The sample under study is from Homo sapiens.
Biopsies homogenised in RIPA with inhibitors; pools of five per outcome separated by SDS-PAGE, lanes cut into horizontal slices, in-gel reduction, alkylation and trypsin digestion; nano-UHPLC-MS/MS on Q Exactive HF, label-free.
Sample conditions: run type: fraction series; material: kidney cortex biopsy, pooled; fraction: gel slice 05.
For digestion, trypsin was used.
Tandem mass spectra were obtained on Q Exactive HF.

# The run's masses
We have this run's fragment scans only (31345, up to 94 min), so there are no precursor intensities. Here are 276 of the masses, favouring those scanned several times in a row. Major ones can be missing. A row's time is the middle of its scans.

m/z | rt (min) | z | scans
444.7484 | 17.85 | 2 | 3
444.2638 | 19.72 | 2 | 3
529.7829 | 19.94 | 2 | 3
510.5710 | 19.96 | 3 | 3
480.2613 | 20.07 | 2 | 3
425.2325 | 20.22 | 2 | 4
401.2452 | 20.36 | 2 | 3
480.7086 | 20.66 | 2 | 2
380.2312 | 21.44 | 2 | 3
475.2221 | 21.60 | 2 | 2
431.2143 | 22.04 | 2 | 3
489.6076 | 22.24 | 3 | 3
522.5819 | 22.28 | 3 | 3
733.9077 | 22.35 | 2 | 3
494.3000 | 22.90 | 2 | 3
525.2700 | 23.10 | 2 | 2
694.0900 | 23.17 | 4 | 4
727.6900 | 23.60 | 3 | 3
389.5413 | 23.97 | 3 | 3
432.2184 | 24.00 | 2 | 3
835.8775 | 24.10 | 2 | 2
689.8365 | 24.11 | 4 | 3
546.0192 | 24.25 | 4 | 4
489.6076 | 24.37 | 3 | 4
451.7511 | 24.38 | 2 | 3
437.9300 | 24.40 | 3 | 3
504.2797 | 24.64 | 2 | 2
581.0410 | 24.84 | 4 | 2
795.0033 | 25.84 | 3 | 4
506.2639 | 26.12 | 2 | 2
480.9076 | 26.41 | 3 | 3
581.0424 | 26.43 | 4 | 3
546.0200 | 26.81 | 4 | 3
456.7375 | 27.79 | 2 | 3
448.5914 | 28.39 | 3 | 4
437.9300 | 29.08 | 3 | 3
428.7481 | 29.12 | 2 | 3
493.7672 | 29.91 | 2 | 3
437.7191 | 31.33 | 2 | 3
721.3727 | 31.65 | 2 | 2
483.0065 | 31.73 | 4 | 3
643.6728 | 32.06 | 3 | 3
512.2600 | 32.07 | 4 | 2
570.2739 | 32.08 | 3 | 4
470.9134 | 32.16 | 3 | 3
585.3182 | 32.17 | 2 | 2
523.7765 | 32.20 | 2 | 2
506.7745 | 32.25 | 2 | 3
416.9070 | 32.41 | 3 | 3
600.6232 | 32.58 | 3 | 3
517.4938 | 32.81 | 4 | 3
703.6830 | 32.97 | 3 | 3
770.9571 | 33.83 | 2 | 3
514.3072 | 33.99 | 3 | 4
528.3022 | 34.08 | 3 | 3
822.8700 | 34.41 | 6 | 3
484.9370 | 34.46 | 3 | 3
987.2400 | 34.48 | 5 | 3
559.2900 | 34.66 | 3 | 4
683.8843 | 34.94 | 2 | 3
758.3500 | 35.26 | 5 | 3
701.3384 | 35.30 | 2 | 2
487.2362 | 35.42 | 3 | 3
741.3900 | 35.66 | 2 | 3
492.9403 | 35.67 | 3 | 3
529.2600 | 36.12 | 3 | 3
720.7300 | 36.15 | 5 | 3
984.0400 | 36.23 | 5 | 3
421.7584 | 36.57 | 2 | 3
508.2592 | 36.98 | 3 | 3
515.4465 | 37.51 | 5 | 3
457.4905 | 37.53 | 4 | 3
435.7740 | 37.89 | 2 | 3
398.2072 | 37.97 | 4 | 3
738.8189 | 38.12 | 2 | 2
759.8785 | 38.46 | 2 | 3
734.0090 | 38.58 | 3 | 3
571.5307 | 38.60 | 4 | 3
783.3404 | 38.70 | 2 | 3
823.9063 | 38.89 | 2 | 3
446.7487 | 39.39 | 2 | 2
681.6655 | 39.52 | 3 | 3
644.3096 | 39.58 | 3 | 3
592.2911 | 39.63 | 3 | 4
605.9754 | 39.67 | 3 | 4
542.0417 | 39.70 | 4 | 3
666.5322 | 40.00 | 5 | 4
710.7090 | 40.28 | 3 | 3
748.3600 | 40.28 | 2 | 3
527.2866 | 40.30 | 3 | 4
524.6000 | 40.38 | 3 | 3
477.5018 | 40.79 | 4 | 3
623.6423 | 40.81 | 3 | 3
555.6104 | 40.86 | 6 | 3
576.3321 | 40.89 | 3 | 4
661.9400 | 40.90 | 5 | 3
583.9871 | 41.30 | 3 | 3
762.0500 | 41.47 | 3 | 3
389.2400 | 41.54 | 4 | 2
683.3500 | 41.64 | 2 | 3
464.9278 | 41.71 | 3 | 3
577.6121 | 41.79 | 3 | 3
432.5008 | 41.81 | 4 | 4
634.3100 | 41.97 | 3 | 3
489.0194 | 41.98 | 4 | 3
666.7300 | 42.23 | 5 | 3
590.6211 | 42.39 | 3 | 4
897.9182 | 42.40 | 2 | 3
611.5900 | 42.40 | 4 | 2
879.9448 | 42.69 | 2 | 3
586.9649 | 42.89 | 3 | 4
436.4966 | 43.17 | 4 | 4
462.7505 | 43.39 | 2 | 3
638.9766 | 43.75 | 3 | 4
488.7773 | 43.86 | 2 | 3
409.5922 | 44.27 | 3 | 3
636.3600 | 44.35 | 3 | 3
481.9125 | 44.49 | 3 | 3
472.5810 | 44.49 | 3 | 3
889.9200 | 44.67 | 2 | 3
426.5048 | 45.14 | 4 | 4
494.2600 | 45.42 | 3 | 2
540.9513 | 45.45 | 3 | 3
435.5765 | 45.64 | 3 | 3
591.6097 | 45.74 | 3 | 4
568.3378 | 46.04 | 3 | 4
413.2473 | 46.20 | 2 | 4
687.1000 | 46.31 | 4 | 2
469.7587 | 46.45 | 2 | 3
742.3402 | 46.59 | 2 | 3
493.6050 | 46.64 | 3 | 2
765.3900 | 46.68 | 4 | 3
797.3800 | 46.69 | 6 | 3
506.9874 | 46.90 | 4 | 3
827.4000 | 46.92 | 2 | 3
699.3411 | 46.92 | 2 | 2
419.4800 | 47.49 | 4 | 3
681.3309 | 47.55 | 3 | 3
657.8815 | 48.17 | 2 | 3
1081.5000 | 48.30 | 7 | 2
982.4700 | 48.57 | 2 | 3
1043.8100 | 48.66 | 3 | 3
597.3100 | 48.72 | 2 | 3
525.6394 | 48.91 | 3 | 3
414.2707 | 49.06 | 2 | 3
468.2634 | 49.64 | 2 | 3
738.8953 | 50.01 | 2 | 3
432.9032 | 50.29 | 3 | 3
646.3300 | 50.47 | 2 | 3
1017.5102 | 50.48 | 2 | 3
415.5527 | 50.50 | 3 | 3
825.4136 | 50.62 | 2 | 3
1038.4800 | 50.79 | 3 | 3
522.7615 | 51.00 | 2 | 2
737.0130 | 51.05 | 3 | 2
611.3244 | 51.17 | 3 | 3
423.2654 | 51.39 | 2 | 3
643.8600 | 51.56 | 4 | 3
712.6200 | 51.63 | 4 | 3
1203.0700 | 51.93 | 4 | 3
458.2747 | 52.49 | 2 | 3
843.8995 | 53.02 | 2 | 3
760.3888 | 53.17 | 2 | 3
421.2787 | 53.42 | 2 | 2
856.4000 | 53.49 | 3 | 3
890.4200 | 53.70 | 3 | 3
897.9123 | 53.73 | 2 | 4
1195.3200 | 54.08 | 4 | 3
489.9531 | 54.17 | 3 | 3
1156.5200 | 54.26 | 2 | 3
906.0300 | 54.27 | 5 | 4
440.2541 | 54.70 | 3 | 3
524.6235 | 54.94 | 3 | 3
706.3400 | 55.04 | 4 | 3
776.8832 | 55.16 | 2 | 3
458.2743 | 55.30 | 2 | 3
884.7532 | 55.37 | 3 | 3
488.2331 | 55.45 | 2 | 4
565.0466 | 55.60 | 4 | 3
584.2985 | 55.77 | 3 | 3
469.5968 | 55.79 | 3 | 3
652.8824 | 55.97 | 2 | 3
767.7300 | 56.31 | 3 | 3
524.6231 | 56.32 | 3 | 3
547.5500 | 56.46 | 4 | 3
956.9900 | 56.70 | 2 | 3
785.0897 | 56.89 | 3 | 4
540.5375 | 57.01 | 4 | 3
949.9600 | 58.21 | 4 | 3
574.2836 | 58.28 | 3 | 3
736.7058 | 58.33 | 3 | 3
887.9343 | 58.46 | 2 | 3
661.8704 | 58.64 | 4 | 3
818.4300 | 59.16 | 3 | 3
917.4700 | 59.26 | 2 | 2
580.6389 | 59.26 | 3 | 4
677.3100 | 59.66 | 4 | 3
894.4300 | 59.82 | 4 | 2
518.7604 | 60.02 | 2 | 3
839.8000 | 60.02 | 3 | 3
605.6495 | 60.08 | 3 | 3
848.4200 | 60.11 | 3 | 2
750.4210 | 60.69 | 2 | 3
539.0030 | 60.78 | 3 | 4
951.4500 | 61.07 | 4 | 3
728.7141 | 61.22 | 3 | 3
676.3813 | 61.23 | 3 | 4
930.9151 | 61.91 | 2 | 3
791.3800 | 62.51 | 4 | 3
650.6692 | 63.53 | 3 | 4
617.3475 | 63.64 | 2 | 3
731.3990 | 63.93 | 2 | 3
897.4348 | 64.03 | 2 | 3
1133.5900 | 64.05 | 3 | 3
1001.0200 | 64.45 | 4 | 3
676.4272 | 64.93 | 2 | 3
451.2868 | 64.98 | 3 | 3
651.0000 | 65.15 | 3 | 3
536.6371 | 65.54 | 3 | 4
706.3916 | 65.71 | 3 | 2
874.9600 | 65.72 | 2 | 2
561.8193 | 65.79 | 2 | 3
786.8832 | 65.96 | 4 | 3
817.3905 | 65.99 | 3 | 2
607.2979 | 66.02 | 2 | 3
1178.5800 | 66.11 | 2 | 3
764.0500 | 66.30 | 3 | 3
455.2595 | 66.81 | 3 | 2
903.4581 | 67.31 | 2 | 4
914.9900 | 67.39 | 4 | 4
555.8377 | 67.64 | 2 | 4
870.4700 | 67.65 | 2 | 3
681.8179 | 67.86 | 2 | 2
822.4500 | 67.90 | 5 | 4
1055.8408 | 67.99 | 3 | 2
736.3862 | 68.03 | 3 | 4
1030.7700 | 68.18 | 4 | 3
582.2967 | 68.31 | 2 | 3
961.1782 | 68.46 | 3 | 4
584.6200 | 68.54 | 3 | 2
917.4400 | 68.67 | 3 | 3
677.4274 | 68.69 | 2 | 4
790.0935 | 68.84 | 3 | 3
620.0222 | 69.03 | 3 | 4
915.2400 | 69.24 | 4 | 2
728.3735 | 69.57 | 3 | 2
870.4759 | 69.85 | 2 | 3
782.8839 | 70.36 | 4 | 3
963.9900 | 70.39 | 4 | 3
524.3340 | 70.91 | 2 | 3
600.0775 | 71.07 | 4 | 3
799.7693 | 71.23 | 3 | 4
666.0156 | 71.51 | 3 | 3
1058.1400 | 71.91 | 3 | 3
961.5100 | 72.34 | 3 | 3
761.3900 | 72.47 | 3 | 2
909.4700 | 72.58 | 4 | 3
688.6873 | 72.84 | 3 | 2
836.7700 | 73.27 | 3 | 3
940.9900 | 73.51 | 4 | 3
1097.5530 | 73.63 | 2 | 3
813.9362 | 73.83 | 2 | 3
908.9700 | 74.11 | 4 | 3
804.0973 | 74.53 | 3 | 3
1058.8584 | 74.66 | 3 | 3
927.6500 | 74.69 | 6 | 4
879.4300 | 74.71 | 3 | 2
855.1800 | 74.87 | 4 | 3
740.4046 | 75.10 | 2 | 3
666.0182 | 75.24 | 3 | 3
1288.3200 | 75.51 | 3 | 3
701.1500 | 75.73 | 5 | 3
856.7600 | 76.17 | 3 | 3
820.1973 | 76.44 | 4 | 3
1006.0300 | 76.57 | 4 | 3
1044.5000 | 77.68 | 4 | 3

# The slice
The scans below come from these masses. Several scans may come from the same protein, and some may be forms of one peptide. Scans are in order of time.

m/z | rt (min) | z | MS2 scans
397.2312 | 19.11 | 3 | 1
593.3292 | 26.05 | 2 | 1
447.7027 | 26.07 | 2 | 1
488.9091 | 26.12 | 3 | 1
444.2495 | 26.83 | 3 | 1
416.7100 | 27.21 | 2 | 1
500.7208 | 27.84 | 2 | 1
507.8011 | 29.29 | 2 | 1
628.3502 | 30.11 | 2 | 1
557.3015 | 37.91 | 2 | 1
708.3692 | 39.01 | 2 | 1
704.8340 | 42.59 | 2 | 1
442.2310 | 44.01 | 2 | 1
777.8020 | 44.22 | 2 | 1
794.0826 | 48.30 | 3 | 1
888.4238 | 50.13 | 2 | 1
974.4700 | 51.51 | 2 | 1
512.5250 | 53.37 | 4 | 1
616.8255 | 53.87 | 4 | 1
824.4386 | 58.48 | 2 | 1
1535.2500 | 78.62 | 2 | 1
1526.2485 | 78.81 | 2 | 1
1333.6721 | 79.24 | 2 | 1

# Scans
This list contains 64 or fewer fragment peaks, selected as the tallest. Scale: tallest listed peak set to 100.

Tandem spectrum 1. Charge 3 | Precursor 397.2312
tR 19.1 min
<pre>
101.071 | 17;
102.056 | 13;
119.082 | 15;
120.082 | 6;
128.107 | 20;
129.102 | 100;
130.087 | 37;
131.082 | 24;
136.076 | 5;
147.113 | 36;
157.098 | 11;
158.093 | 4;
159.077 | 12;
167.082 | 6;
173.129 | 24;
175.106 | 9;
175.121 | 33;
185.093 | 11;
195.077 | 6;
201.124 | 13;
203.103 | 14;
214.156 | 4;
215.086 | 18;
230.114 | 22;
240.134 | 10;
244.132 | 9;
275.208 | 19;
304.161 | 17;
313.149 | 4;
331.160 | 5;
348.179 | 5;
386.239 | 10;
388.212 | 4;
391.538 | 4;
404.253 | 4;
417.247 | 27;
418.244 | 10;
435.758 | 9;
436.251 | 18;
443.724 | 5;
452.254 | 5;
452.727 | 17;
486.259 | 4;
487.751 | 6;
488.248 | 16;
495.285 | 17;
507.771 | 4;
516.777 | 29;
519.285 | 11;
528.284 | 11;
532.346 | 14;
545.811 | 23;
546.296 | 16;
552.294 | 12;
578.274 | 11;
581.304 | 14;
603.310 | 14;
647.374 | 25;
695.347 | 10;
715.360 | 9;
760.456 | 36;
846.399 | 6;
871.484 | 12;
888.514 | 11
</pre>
Match: VTTQIDKEKK
Conf.: 0.99
Lower-ranked matches: none in contention
Marked peaks:
101.071 Q immonium
102.056 E immonium
129.102 y1-H2O
130.087 y1-NH3
147.113 y1
173.129 a2
201.124 b2
275.208 y2
313.149 internal TTQ-H2O
331.160 internal TTQ
386.239 y3-H2O
404.253 y3
435.758 y7-H2O++
436.251 y7-NH3++
486.259 internal IDKE
495.285 y8++
532.346 y4
545.811 y9++
647.374 y5
760.456 y6
871.484 y7-NH3
888.514 y7

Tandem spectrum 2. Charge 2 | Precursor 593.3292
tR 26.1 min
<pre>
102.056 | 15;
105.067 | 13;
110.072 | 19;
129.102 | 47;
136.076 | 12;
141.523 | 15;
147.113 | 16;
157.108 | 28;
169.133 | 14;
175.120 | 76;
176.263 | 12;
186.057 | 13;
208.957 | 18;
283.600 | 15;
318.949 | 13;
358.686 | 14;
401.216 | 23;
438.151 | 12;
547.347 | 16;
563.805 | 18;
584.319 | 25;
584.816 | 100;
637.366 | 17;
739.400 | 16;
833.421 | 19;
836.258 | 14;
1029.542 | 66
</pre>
Match: RPVVGQC(+57.02)TIR
Conf.: 0.75
Lower-ranked matches: none in contention
Marked peaks:
157.108 y1-H2O
175.120 y1
584.319 p-H2O++
584.816 p-NH3++
637.366 b6
833.421 y7
1029.542 y9

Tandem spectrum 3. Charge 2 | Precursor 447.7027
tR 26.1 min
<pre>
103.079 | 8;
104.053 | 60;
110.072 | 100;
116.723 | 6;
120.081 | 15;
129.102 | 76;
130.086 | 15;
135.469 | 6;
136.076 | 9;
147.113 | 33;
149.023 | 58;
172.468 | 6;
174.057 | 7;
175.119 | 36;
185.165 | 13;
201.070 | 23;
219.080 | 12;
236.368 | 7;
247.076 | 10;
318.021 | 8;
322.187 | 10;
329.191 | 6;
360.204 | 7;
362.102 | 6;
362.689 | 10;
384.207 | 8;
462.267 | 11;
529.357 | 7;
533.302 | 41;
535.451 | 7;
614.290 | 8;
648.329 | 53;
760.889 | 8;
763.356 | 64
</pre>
Match: MDDASISR
Conf.: 0.99
Lower-ranked matches: none in contention
Marked peaks:
104.053 M immonium
175.119 y1
219.080 a2
247.076 b2
362.102 b3
462.267 y4
533.302 y5
648.329 y6
763.356 y7

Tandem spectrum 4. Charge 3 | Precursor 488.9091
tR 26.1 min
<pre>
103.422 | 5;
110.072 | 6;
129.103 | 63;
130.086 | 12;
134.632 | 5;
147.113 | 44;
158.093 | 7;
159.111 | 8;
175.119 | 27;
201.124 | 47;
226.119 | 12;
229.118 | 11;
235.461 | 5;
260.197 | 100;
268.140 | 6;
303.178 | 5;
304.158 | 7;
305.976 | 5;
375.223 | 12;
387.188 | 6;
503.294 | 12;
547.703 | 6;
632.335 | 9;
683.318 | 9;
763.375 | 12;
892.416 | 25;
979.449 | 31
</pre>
Match: VSGNKSEMESLQR
Conf.: 0.99
Lower-ranked matches: none in contention
Marked peaks:
158.093 y1-NH3
159.111 a2
175.119 y1
226.119 b3-H2O
303.178 y2
503.294 y4
632.335 y5
683.318 y12++
763.375 y6
892.416 y7
979.449 y8

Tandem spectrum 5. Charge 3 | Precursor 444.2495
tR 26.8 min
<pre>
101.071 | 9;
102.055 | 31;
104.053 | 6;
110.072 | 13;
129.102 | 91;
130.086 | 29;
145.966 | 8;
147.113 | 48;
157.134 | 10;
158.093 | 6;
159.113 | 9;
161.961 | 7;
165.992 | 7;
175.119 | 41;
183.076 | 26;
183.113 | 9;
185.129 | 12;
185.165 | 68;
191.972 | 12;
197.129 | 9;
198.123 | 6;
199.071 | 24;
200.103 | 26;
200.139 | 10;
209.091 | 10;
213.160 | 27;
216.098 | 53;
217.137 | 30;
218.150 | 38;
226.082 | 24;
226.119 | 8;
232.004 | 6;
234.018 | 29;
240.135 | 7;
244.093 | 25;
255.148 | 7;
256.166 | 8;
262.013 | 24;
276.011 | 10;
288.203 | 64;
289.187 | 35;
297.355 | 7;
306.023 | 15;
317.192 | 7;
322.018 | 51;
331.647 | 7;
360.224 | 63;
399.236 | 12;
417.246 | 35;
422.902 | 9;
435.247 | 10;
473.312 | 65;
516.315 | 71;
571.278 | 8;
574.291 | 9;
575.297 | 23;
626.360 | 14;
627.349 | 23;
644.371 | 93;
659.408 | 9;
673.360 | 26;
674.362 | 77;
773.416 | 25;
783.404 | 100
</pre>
Match: AQNKETSVLAAAK
Conf.: 0.99
Lower-ranked matches: none in contention
Marked peaks:
101.071 Q immonium
102.055 E immonium
129.102 y1-H2O
130.086 y1-NH3
147.113 y1
183.076 b2-NH3
200.103 b2
200.139 y2-H2O
218.150 y2
256.166 internal LAA
289.187 y3
360.224 y4
473.312 y5
571.278 b5
659.408 y7

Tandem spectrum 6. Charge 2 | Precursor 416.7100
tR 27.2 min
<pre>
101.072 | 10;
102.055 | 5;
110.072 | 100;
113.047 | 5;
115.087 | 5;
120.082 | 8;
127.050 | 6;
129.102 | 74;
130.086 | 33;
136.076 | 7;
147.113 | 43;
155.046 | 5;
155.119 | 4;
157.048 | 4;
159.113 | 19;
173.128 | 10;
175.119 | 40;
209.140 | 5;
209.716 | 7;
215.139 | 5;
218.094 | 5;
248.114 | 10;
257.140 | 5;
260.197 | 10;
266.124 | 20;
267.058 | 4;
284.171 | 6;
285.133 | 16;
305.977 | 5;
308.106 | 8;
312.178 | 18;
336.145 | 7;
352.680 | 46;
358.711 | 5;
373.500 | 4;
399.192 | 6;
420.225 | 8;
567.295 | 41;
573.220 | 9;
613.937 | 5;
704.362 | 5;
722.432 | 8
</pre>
Match: GAHFC(+57.02)LK
Conf.: 0.99
Lower-ranked matches: none in contention
Marked peaks:
101.072 a2
110.072 H immonium
120.082 F immonium
129.102 y1-H2O
130.086 y1-NH3
147.113 y1
248.114 b3-H2O
257.140 internal HF-CO
260.197 y2
266.124 b3
285.133 internal HF
308.106 internal FC(+57.02)
352.680 y5++
420.225 y3
567.295 y4
573.220 b5

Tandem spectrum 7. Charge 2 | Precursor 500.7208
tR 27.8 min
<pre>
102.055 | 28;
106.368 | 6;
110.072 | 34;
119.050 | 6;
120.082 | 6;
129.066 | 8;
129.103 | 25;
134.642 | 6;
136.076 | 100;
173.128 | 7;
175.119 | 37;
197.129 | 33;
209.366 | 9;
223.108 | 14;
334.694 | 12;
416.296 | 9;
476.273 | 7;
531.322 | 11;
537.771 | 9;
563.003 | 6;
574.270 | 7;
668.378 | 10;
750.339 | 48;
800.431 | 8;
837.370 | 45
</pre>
Match: YSGGC(+57.02)VAMR
Conf.: 0.99
Lower-ranked matches: none in contention
Marked peaks:
136.076 Y immonium
175.119 y1
223.108 a2
476.273 y4
750.339 y7
837.370 y8

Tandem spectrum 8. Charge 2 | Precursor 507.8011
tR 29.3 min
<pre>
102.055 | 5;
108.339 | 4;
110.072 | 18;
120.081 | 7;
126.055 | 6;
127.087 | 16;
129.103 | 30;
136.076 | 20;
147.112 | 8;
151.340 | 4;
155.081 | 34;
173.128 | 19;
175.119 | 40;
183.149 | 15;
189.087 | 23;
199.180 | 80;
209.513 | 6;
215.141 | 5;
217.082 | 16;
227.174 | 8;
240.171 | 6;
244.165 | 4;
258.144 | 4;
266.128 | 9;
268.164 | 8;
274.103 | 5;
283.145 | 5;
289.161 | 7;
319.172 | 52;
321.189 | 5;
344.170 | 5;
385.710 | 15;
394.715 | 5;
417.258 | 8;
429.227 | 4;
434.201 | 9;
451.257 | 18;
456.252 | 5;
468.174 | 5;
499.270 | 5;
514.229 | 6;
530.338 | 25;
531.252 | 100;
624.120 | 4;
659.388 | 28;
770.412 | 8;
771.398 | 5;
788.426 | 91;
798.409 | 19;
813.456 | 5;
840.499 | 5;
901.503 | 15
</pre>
Match: LIEELKNR
Conf.: 0.99
Lower-ranked matches: none in contention
Marked peaks:
102.055 E immonium
175.119 y1
199.180 a2
227.174 b2
289.161 y2
321.189 y5-H2O++
385.710 y6-H2O++
394.715 y6++
417.258 y3
451.257 y7++
530.338 y4
659.388 y5
770.412 y6-H2O
771.398 y6-NH3
788.426 y6
901.503 y7
Another precursor seems to contribute: SEGPLPDSGR [z=2] - b2 217.082, b3 274.103, y3 319.172, y4 434.201, y5 531.252, y8 798.409

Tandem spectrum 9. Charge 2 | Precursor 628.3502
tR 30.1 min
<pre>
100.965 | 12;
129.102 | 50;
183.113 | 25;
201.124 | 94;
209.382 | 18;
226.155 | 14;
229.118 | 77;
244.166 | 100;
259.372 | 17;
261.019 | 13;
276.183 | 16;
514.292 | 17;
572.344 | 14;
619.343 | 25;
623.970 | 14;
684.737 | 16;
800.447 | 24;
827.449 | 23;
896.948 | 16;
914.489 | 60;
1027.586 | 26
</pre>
Match: EVINEVEKAPK
Conf.: 0.99
Lower-ranked matches: none in contention
Marked peaks:
129.102 y1-H2O
201.124 a2
226.155 y2-H2O
229.118 b2
244.166 y2
514.292 y9++
572.344 y5
619.343 p-H2O++
800.447 y7
914.489 y8
1027.586 y9

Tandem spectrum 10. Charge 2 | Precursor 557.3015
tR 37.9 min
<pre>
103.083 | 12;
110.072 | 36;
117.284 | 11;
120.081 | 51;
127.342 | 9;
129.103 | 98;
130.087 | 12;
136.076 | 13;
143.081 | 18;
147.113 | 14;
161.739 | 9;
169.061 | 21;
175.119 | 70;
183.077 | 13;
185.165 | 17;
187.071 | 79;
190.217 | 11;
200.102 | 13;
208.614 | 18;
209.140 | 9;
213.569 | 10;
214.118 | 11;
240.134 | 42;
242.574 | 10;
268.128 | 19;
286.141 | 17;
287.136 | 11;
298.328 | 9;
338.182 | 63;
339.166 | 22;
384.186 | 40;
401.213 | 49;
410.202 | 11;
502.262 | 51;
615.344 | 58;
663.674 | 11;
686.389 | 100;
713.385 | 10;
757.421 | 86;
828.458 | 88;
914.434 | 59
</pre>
Match: EGVAAALTPER
Conf.: 0.99
Lower-ranked matches: none in contention
Marked peaks:
143.081 internal AA
169.061 b2-H2O
175.119 y1
187.071 b2
214.118 internal AAA
268.128 b3-H2O
286.141 b3
287.136 y2-NH3
339.166 b4-H2O
384.186 y3-NH3
401.213 y3
410.202 b5-H2O
502.262 y4
615.344 y5
686.389 y6
713.385 b8
757.421 y7
828.458 y8

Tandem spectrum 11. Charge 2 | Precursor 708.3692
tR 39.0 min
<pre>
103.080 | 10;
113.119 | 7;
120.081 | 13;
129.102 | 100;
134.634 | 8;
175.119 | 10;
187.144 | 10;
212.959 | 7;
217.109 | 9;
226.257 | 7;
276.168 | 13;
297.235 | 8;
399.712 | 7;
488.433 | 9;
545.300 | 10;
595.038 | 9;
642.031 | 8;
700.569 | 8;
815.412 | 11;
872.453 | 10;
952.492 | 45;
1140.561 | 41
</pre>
Match: FKTSPYFPTTAR
Conf.: 0.90
Lower-ranked matches: none in contention
Marked peaks:
120.081 F immonium
175.119 y1
276.168 b2
545.300 y5
952.492 y8
1140.561 y10

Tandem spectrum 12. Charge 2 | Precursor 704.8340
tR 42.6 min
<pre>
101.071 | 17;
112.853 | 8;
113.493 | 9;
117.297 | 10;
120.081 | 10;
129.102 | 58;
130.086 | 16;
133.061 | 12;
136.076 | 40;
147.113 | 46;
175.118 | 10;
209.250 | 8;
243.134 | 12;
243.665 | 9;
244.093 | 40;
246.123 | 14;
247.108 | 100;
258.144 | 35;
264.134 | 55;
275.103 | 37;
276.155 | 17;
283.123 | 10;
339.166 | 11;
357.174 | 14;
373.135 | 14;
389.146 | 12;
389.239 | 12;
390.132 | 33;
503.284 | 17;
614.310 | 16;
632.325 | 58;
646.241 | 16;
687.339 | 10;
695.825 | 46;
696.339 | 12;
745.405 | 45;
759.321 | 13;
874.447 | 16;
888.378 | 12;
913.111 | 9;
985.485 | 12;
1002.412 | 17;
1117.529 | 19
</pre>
Match: QYDQEIENLEK
Conf.: 0.99
Lower-ranked matches: none in contention
Marked peaks:
101.071 a1
129.102 y1-H2O
130.086 y1-NH3
136.076 Y immonium
147.113 y1
243.134 internal EI
244.093 internal DQ
258.144 y2-H2O
264.134 a2
275.103 b2-NH3
276.155 y2
339.166 internal IEN-H2O
357.174 internal IEN
373.135 internal DQE
389.146 b3-H2O
389.239 y3
390.132 b3-NH3
503.284 y4
614.310 y5-H2O
632.325 y5
646.241 b5-H2O
695.825 p-H2O++
745.405 y6
759.321 b6-H2O
874.447 y7
888.378 b7-H2O
985.485 y8-NH3
1002.412 b8-H2O
1117.529 y9

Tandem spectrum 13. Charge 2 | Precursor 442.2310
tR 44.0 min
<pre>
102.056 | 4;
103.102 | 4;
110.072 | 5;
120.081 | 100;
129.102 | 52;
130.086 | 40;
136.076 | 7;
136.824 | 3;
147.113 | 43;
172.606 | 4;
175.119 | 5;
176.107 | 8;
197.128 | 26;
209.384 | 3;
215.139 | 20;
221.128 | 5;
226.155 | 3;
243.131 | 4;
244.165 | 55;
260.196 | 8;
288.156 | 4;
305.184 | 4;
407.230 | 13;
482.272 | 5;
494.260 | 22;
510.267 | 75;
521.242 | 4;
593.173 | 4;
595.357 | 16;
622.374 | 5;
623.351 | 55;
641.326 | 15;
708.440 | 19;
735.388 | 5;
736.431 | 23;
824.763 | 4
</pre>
Match: ELFSYPK
Conf.: 0.99
Lower-ranked matches: none in contention
Marked peaks:
102.056 a1
120.081 F immonium
129.102 y1-H2O
130.086 y1-NH3
136.076 Y immonium
147.113 y1
215.139 a2
226.155 y2-H2O
243.131 b2
244.165 y2
407.230 y3
494.260 y4
641.326 y5

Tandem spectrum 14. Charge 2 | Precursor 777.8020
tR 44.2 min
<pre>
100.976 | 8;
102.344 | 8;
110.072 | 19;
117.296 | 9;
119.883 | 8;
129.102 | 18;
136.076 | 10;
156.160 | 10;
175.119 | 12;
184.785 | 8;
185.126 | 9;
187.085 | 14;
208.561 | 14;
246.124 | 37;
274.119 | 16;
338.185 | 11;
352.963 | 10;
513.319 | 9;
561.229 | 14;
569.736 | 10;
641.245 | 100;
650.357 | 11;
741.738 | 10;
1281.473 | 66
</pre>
Match: unassigned

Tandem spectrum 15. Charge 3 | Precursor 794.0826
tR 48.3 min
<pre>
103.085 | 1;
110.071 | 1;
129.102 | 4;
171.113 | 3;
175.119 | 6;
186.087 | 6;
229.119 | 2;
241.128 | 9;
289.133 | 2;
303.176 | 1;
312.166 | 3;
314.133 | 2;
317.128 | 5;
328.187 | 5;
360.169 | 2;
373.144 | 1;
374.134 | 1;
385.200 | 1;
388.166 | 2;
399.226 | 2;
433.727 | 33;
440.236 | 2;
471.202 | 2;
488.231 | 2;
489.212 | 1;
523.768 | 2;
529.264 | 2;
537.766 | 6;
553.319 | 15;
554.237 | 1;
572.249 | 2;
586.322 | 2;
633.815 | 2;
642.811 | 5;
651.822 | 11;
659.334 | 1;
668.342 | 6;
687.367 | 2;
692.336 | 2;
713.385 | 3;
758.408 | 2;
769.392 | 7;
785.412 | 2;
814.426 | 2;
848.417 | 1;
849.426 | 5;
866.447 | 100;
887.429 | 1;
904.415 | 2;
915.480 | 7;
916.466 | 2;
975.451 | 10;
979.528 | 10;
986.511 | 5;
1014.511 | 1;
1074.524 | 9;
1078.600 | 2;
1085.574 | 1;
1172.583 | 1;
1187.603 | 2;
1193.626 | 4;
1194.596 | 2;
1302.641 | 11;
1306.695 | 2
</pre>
Match: AGGMATTGKEAVLDVIPTDIHQR
Conf.: 0.99
Lower-ranked matches: none in contention
Marked peaks:
110.071 H immonium
171.113 internal AV
175.119 y1
186.087 b3
229.119 internal LD
289.133 a4
303.176 y2
314.133 internal PTD
317.128 b4
328.187 internal VLD
360.169 a5
385.200 y6++
388.166 b5
399.226 internal AVLD
433.727 y7++
440.236 y3
471.202 b6-H2O
488.231 b11++
489.212 b6
537.766 b12++
553.319 y4
572.249 b7-H2O
642.811 b14-H2O++
651.822 b14++
668.342 y5
692.336 internal PTDIHQ
769.392 y6
849.426 y7-NH3
866.447 y7
904.415 b10
975.451 b11
979.528 y8
1074.524 b12
1078.600 y9
1187.603 b13
1193.626 y10
1302.641 b14
1306.695 y11

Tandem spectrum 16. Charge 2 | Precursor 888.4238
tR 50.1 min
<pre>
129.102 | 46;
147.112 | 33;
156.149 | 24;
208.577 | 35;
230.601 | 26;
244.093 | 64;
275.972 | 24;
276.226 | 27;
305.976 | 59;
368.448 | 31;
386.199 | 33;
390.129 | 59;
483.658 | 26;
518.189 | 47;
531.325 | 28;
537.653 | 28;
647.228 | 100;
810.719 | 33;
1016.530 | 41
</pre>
Match: (-17.03)-QYDQEIENLEKQQK
Conf.: 0.90
Lower-ranked matches: none in contention
Marked peaks:
129.102 y1-H2O
147.112 y1
244.093 internal DQ
386.199 y3-NH3
390.129 b3
518.189 b4
531.325 y4
647.228 b5
1016.530 y8

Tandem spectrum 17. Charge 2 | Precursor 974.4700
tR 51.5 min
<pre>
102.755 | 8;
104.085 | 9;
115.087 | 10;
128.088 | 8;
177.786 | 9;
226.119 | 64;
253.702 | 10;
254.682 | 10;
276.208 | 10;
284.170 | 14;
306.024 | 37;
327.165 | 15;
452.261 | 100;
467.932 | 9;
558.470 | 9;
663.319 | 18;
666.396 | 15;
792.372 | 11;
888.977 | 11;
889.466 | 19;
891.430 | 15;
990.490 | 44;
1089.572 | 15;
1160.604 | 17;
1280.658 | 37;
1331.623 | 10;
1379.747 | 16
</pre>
Match: VGMEGGQEAVVVELQC(+57.02)SR
Conf.: 0.90
Lower-ranked matches: none in contention
Marked peaks:
663.319 y5
792.372 y6
891.430 y7
990.490 y8
1089.572 y9
1160.604 y10

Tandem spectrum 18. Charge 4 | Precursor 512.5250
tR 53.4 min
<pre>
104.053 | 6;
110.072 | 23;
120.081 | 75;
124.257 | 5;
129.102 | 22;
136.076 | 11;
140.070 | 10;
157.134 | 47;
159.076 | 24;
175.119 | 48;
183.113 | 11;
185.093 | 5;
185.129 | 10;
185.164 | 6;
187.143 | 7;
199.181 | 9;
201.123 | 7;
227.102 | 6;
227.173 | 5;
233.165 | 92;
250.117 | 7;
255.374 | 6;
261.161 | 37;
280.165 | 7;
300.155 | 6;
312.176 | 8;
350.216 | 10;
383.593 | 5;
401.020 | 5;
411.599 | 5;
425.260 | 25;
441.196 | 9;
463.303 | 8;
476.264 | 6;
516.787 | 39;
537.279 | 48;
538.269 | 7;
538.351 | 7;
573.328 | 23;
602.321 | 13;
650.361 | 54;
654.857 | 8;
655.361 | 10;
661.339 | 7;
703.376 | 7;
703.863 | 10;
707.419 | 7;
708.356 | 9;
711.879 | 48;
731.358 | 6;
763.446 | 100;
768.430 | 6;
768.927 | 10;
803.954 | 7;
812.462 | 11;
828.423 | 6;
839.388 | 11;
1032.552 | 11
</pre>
Match: (-17.03)-QTLDALNYLHDNKIIHR
Conf.: 0.99
Lower-ranked matches: none in contention
Marked peaks:
110.072 H immonium
136.076 Y immonium
157.134 internal AL-CO
175.119 y1
185.093 a2
185.129 internal AL
199.181 internal II-CO
227.173 internal II
261.161 y4-NH3++
300.155 internal LDA
312.176 y2
425.260 y3
441.196 b4
516.787 y8++
538.351 y4
573.328 y9++
654.857 y10++
655.361 y10++ 13C
703.376 y11-NH3++
711.879 y11++
763.446 y6-NH3
768.430 y12++
768.927 y12++ 13C
803.954 y13++
1032.552 y8

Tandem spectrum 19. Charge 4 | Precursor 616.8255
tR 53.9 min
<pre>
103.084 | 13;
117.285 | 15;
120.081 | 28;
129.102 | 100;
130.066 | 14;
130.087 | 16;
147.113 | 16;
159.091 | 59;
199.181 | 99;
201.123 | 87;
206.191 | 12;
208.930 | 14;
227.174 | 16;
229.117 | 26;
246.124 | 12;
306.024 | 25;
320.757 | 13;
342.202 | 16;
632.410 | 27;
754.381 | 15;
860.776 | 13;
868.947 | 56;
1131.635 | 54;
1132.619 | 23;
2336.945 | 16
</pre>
Match: LLDLSWTESC(+57.02)KPTATEPLFKK
Conf.: 0.90
Lower-ranked matches: none in contention
Marked peaks:
120.081 F immonium
129.102 y1-H2O
130.087 y1-NH3
147.113 y1
159.091 W immonium
199.181 a2
201.123 internal LS
227.174 b2
229.117 internal LD
342.202 b3
632.410 y5
868.947 y15++
1131.635 y10

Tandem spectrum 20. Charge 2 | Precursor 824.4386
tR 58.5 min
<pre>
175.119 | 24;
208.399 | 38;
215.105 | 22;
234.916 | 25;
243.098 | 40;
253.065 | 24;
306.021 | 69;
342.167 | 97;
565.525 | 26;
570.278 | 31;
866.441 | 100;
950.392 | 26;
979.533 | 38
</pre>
Match: (+42.01)-EAVLDVIPTDIHQR
Conf.: 0.40
Lower-ranked matches: none in contention
Marked peaks:
175.119 y1
215.105 a2
243.098 b2
342.167 b3
570.278 b5
866.441 y7
979.533 y8

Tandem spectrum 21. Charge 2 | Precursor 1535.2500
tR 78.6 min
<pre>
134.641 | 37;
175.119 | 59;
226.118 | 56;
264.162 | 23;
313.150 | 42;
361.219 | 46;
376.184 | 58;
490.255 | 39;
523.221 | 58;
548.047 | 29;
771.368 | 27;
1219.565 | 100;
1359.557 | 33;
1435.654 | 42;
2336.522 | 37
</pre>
Match: FLDM(+15.99)PQSPLFTLNLN(+0.98)TPESWMVESVR as its M+1 isotope
Conf.: 0.70
Lower-ranked matches: FLDM(+15.99)PQSPLFTLNLNTPESWMVESVR as its M+2 isotope (0.15)
The extra dalton could be deamidation or an isotope peak.
Marked peaks, taking the likeliest candidate:
175.119 y1
226.118 internal PQ
313.150 internal PQS
361.219 y3
376.184 b3
490.255 y4
523.221 b4
771.368 b7-CH4SO
1219.565 y10
1435.654 y12

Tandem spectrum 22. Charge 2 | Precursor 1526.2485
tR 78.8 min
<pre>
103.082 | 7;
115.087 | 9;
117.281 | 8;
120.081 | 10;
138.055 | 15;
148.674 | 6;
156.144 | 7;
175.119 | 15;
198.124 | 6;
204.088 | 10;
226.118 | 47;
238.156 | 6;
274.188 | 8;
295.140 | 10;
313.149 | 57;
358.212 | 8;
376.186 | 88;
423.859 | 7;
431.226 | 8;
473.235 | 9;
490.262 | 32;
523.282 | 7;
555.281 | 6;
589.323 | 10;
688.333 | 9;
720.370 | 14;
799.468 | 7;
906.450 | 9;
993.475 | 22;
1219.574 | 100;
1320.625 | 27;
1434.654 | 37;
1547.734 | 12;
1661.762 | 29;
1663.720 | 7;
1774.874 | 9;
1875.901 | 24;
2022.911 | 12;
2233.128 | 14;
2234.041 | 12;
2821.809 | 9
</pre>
Match: FLDMPQSPLFTLNLNTPESWMVESVR
Conf.: 0.99
Lower-ranked matches: none in contention
Marked peaks:
120.081 F immonium
175.119 y1
198.124 internal PQ-CO
226.118 internal PQ
274.188 y2
295.140 internal PQS-H2O
313.149 internal PQS
358.212 internal PLF
376.186 b3
473.235 y4-NH3
490.262 y4
589.323 y5
720.370 y6
906.450 y7
993.475 y8
1219.574 y10
1320.625 y11
1434.654 y12
1547.734 y13
1774.874 y15
1875.901 y16
2233.128 y19

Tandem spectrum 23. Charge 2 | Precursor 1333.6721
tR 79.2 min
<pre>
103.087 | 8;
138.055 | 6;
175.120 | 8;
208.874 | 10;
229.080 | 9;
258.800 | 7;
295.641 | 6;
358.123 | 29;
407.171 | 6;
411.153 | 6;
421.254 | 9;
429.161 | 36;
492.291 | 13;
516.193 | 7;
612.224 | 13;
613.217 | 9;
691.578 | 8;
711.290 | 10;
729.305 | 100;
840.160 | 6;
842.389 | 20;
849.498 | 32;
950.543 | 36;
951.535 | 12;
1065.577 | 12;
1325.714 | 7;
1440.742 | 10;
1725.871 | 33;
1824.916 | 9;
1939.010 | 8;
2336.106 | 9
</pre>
Match: (+42.01)-DAEASNVLVGEVDFLDTPFIAFVR
Conf.: 0.90
Lower-ranked matches: none in contention
Marked peaks:
175.120 y1
229.080 b2
358.123 b3
411.153 b4-H2O
421.254 y3
429.161 b4
492.291 y4
516.193 b5
612.224 b6-H2O
613.217 b6-NH3
711.290 b7-H2O
729.305 b7
842.389 b8
849.498 y7
950.543 y8
1065.577 y9
1325.714 y11
1440.742 y12
1725.871 y15

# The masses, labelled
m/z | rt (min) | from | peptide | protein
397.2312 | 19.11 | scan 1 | VTTQIDKEKK | SLK
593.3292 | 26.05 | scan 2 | RPVVGQC(+57.02)TIR (uncertain) | DYSF, if the peptide is right
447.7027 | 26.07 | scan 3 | MDDASISR | PARP4
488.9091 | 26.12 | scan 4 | VSGNKSEMESLQR | ARHGAP35
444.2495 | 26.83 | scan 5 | AQNKETSVLAAAK | SLK
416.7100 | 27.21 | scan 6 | GAHFC(+57.02)LK | DYSF
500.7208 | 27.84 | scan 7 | YSGGC(+57.02)VAMR | PLA2R1
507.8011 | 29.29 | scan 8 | LIEELKNR | SLK
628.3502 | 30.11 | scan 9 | EVINEVEKAPK | SLK
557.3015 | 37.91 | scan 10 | EGVAAALTPER | PLA2R1
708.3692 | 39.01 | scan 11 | FKTSPYFPTTAR | SLC4A4
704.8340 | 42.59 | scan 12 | QYDQEIENLEK | SLK
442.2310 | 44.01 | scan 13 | ELFSYPK | PARP4
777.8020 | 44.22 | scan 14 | unlabelled | -
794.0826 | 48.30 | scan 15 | AGGMATTGKEAVLDVIPTDIHQR | FBP1
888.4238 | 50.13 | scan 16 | (-17.03)-QYDQEIENLEKQQK | SLK
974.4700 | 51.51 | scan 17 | VGMEGGQEAVVVELQC(+57.02)SR | PARP4
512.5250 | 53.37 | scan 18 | (-17.03)-QTLDALNYLHDNKIIHR | SLK
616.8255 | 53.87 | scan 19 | LLDLSWTESC(+57.02)KPTATEPLFKK | PARP4
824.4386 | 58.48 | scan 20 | (+42.01)-EAVLDVIPTDIHQR (only a guess) | FBP1, if the peptide is right
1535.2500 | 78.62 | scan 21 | FLDM(+15.99)PQSPLFTLNLN(+0.98)TPESWMVESVR as its M+1 isotope (uncertain) | UGGT1
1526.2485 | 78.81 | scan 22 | FLDMPQSPLFTLNLNTPESWMVESVR | UGGT1
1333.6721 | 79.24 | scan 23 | (+42.01)-DAEASNVLVGEVDFLDTPFIAFVR | SLC4A4

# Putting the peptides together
- Scans 1, 5, 8, 9, 12, 16 and 18: 7 peptides of STE20-like serine/threonine-protein kinase (SLK, Q9H2G2). These scans cover residues 51-63, 138-154, 675-684, 873-886, 928-938 and 1056-1063 of its 1235 residues.
- Scans 3, 13, 17 and 19: 4 peptides of Protein mono-ADP-ribosyltransferase PARP4 (PARP4, Q9UKK3). These scans cover residues 160-177, 923-929, 1284-1304 and 1653-1660 of its 1724 residues.
- Scans 7 and 10: 2 peptides of Secretory phospholipase A2 receptor (PLA2R1, Q13018). These scans cover residues 21-31 and 613-621 of its 1463 residues.
- Scans 11 and 23: 2 peptides of Electrogenic sodium bicarbonate cotransporter 1 (SLC4A4, Q9Y6R1). These scans cover residues 281-304 and 713-724 of its 1079 residues.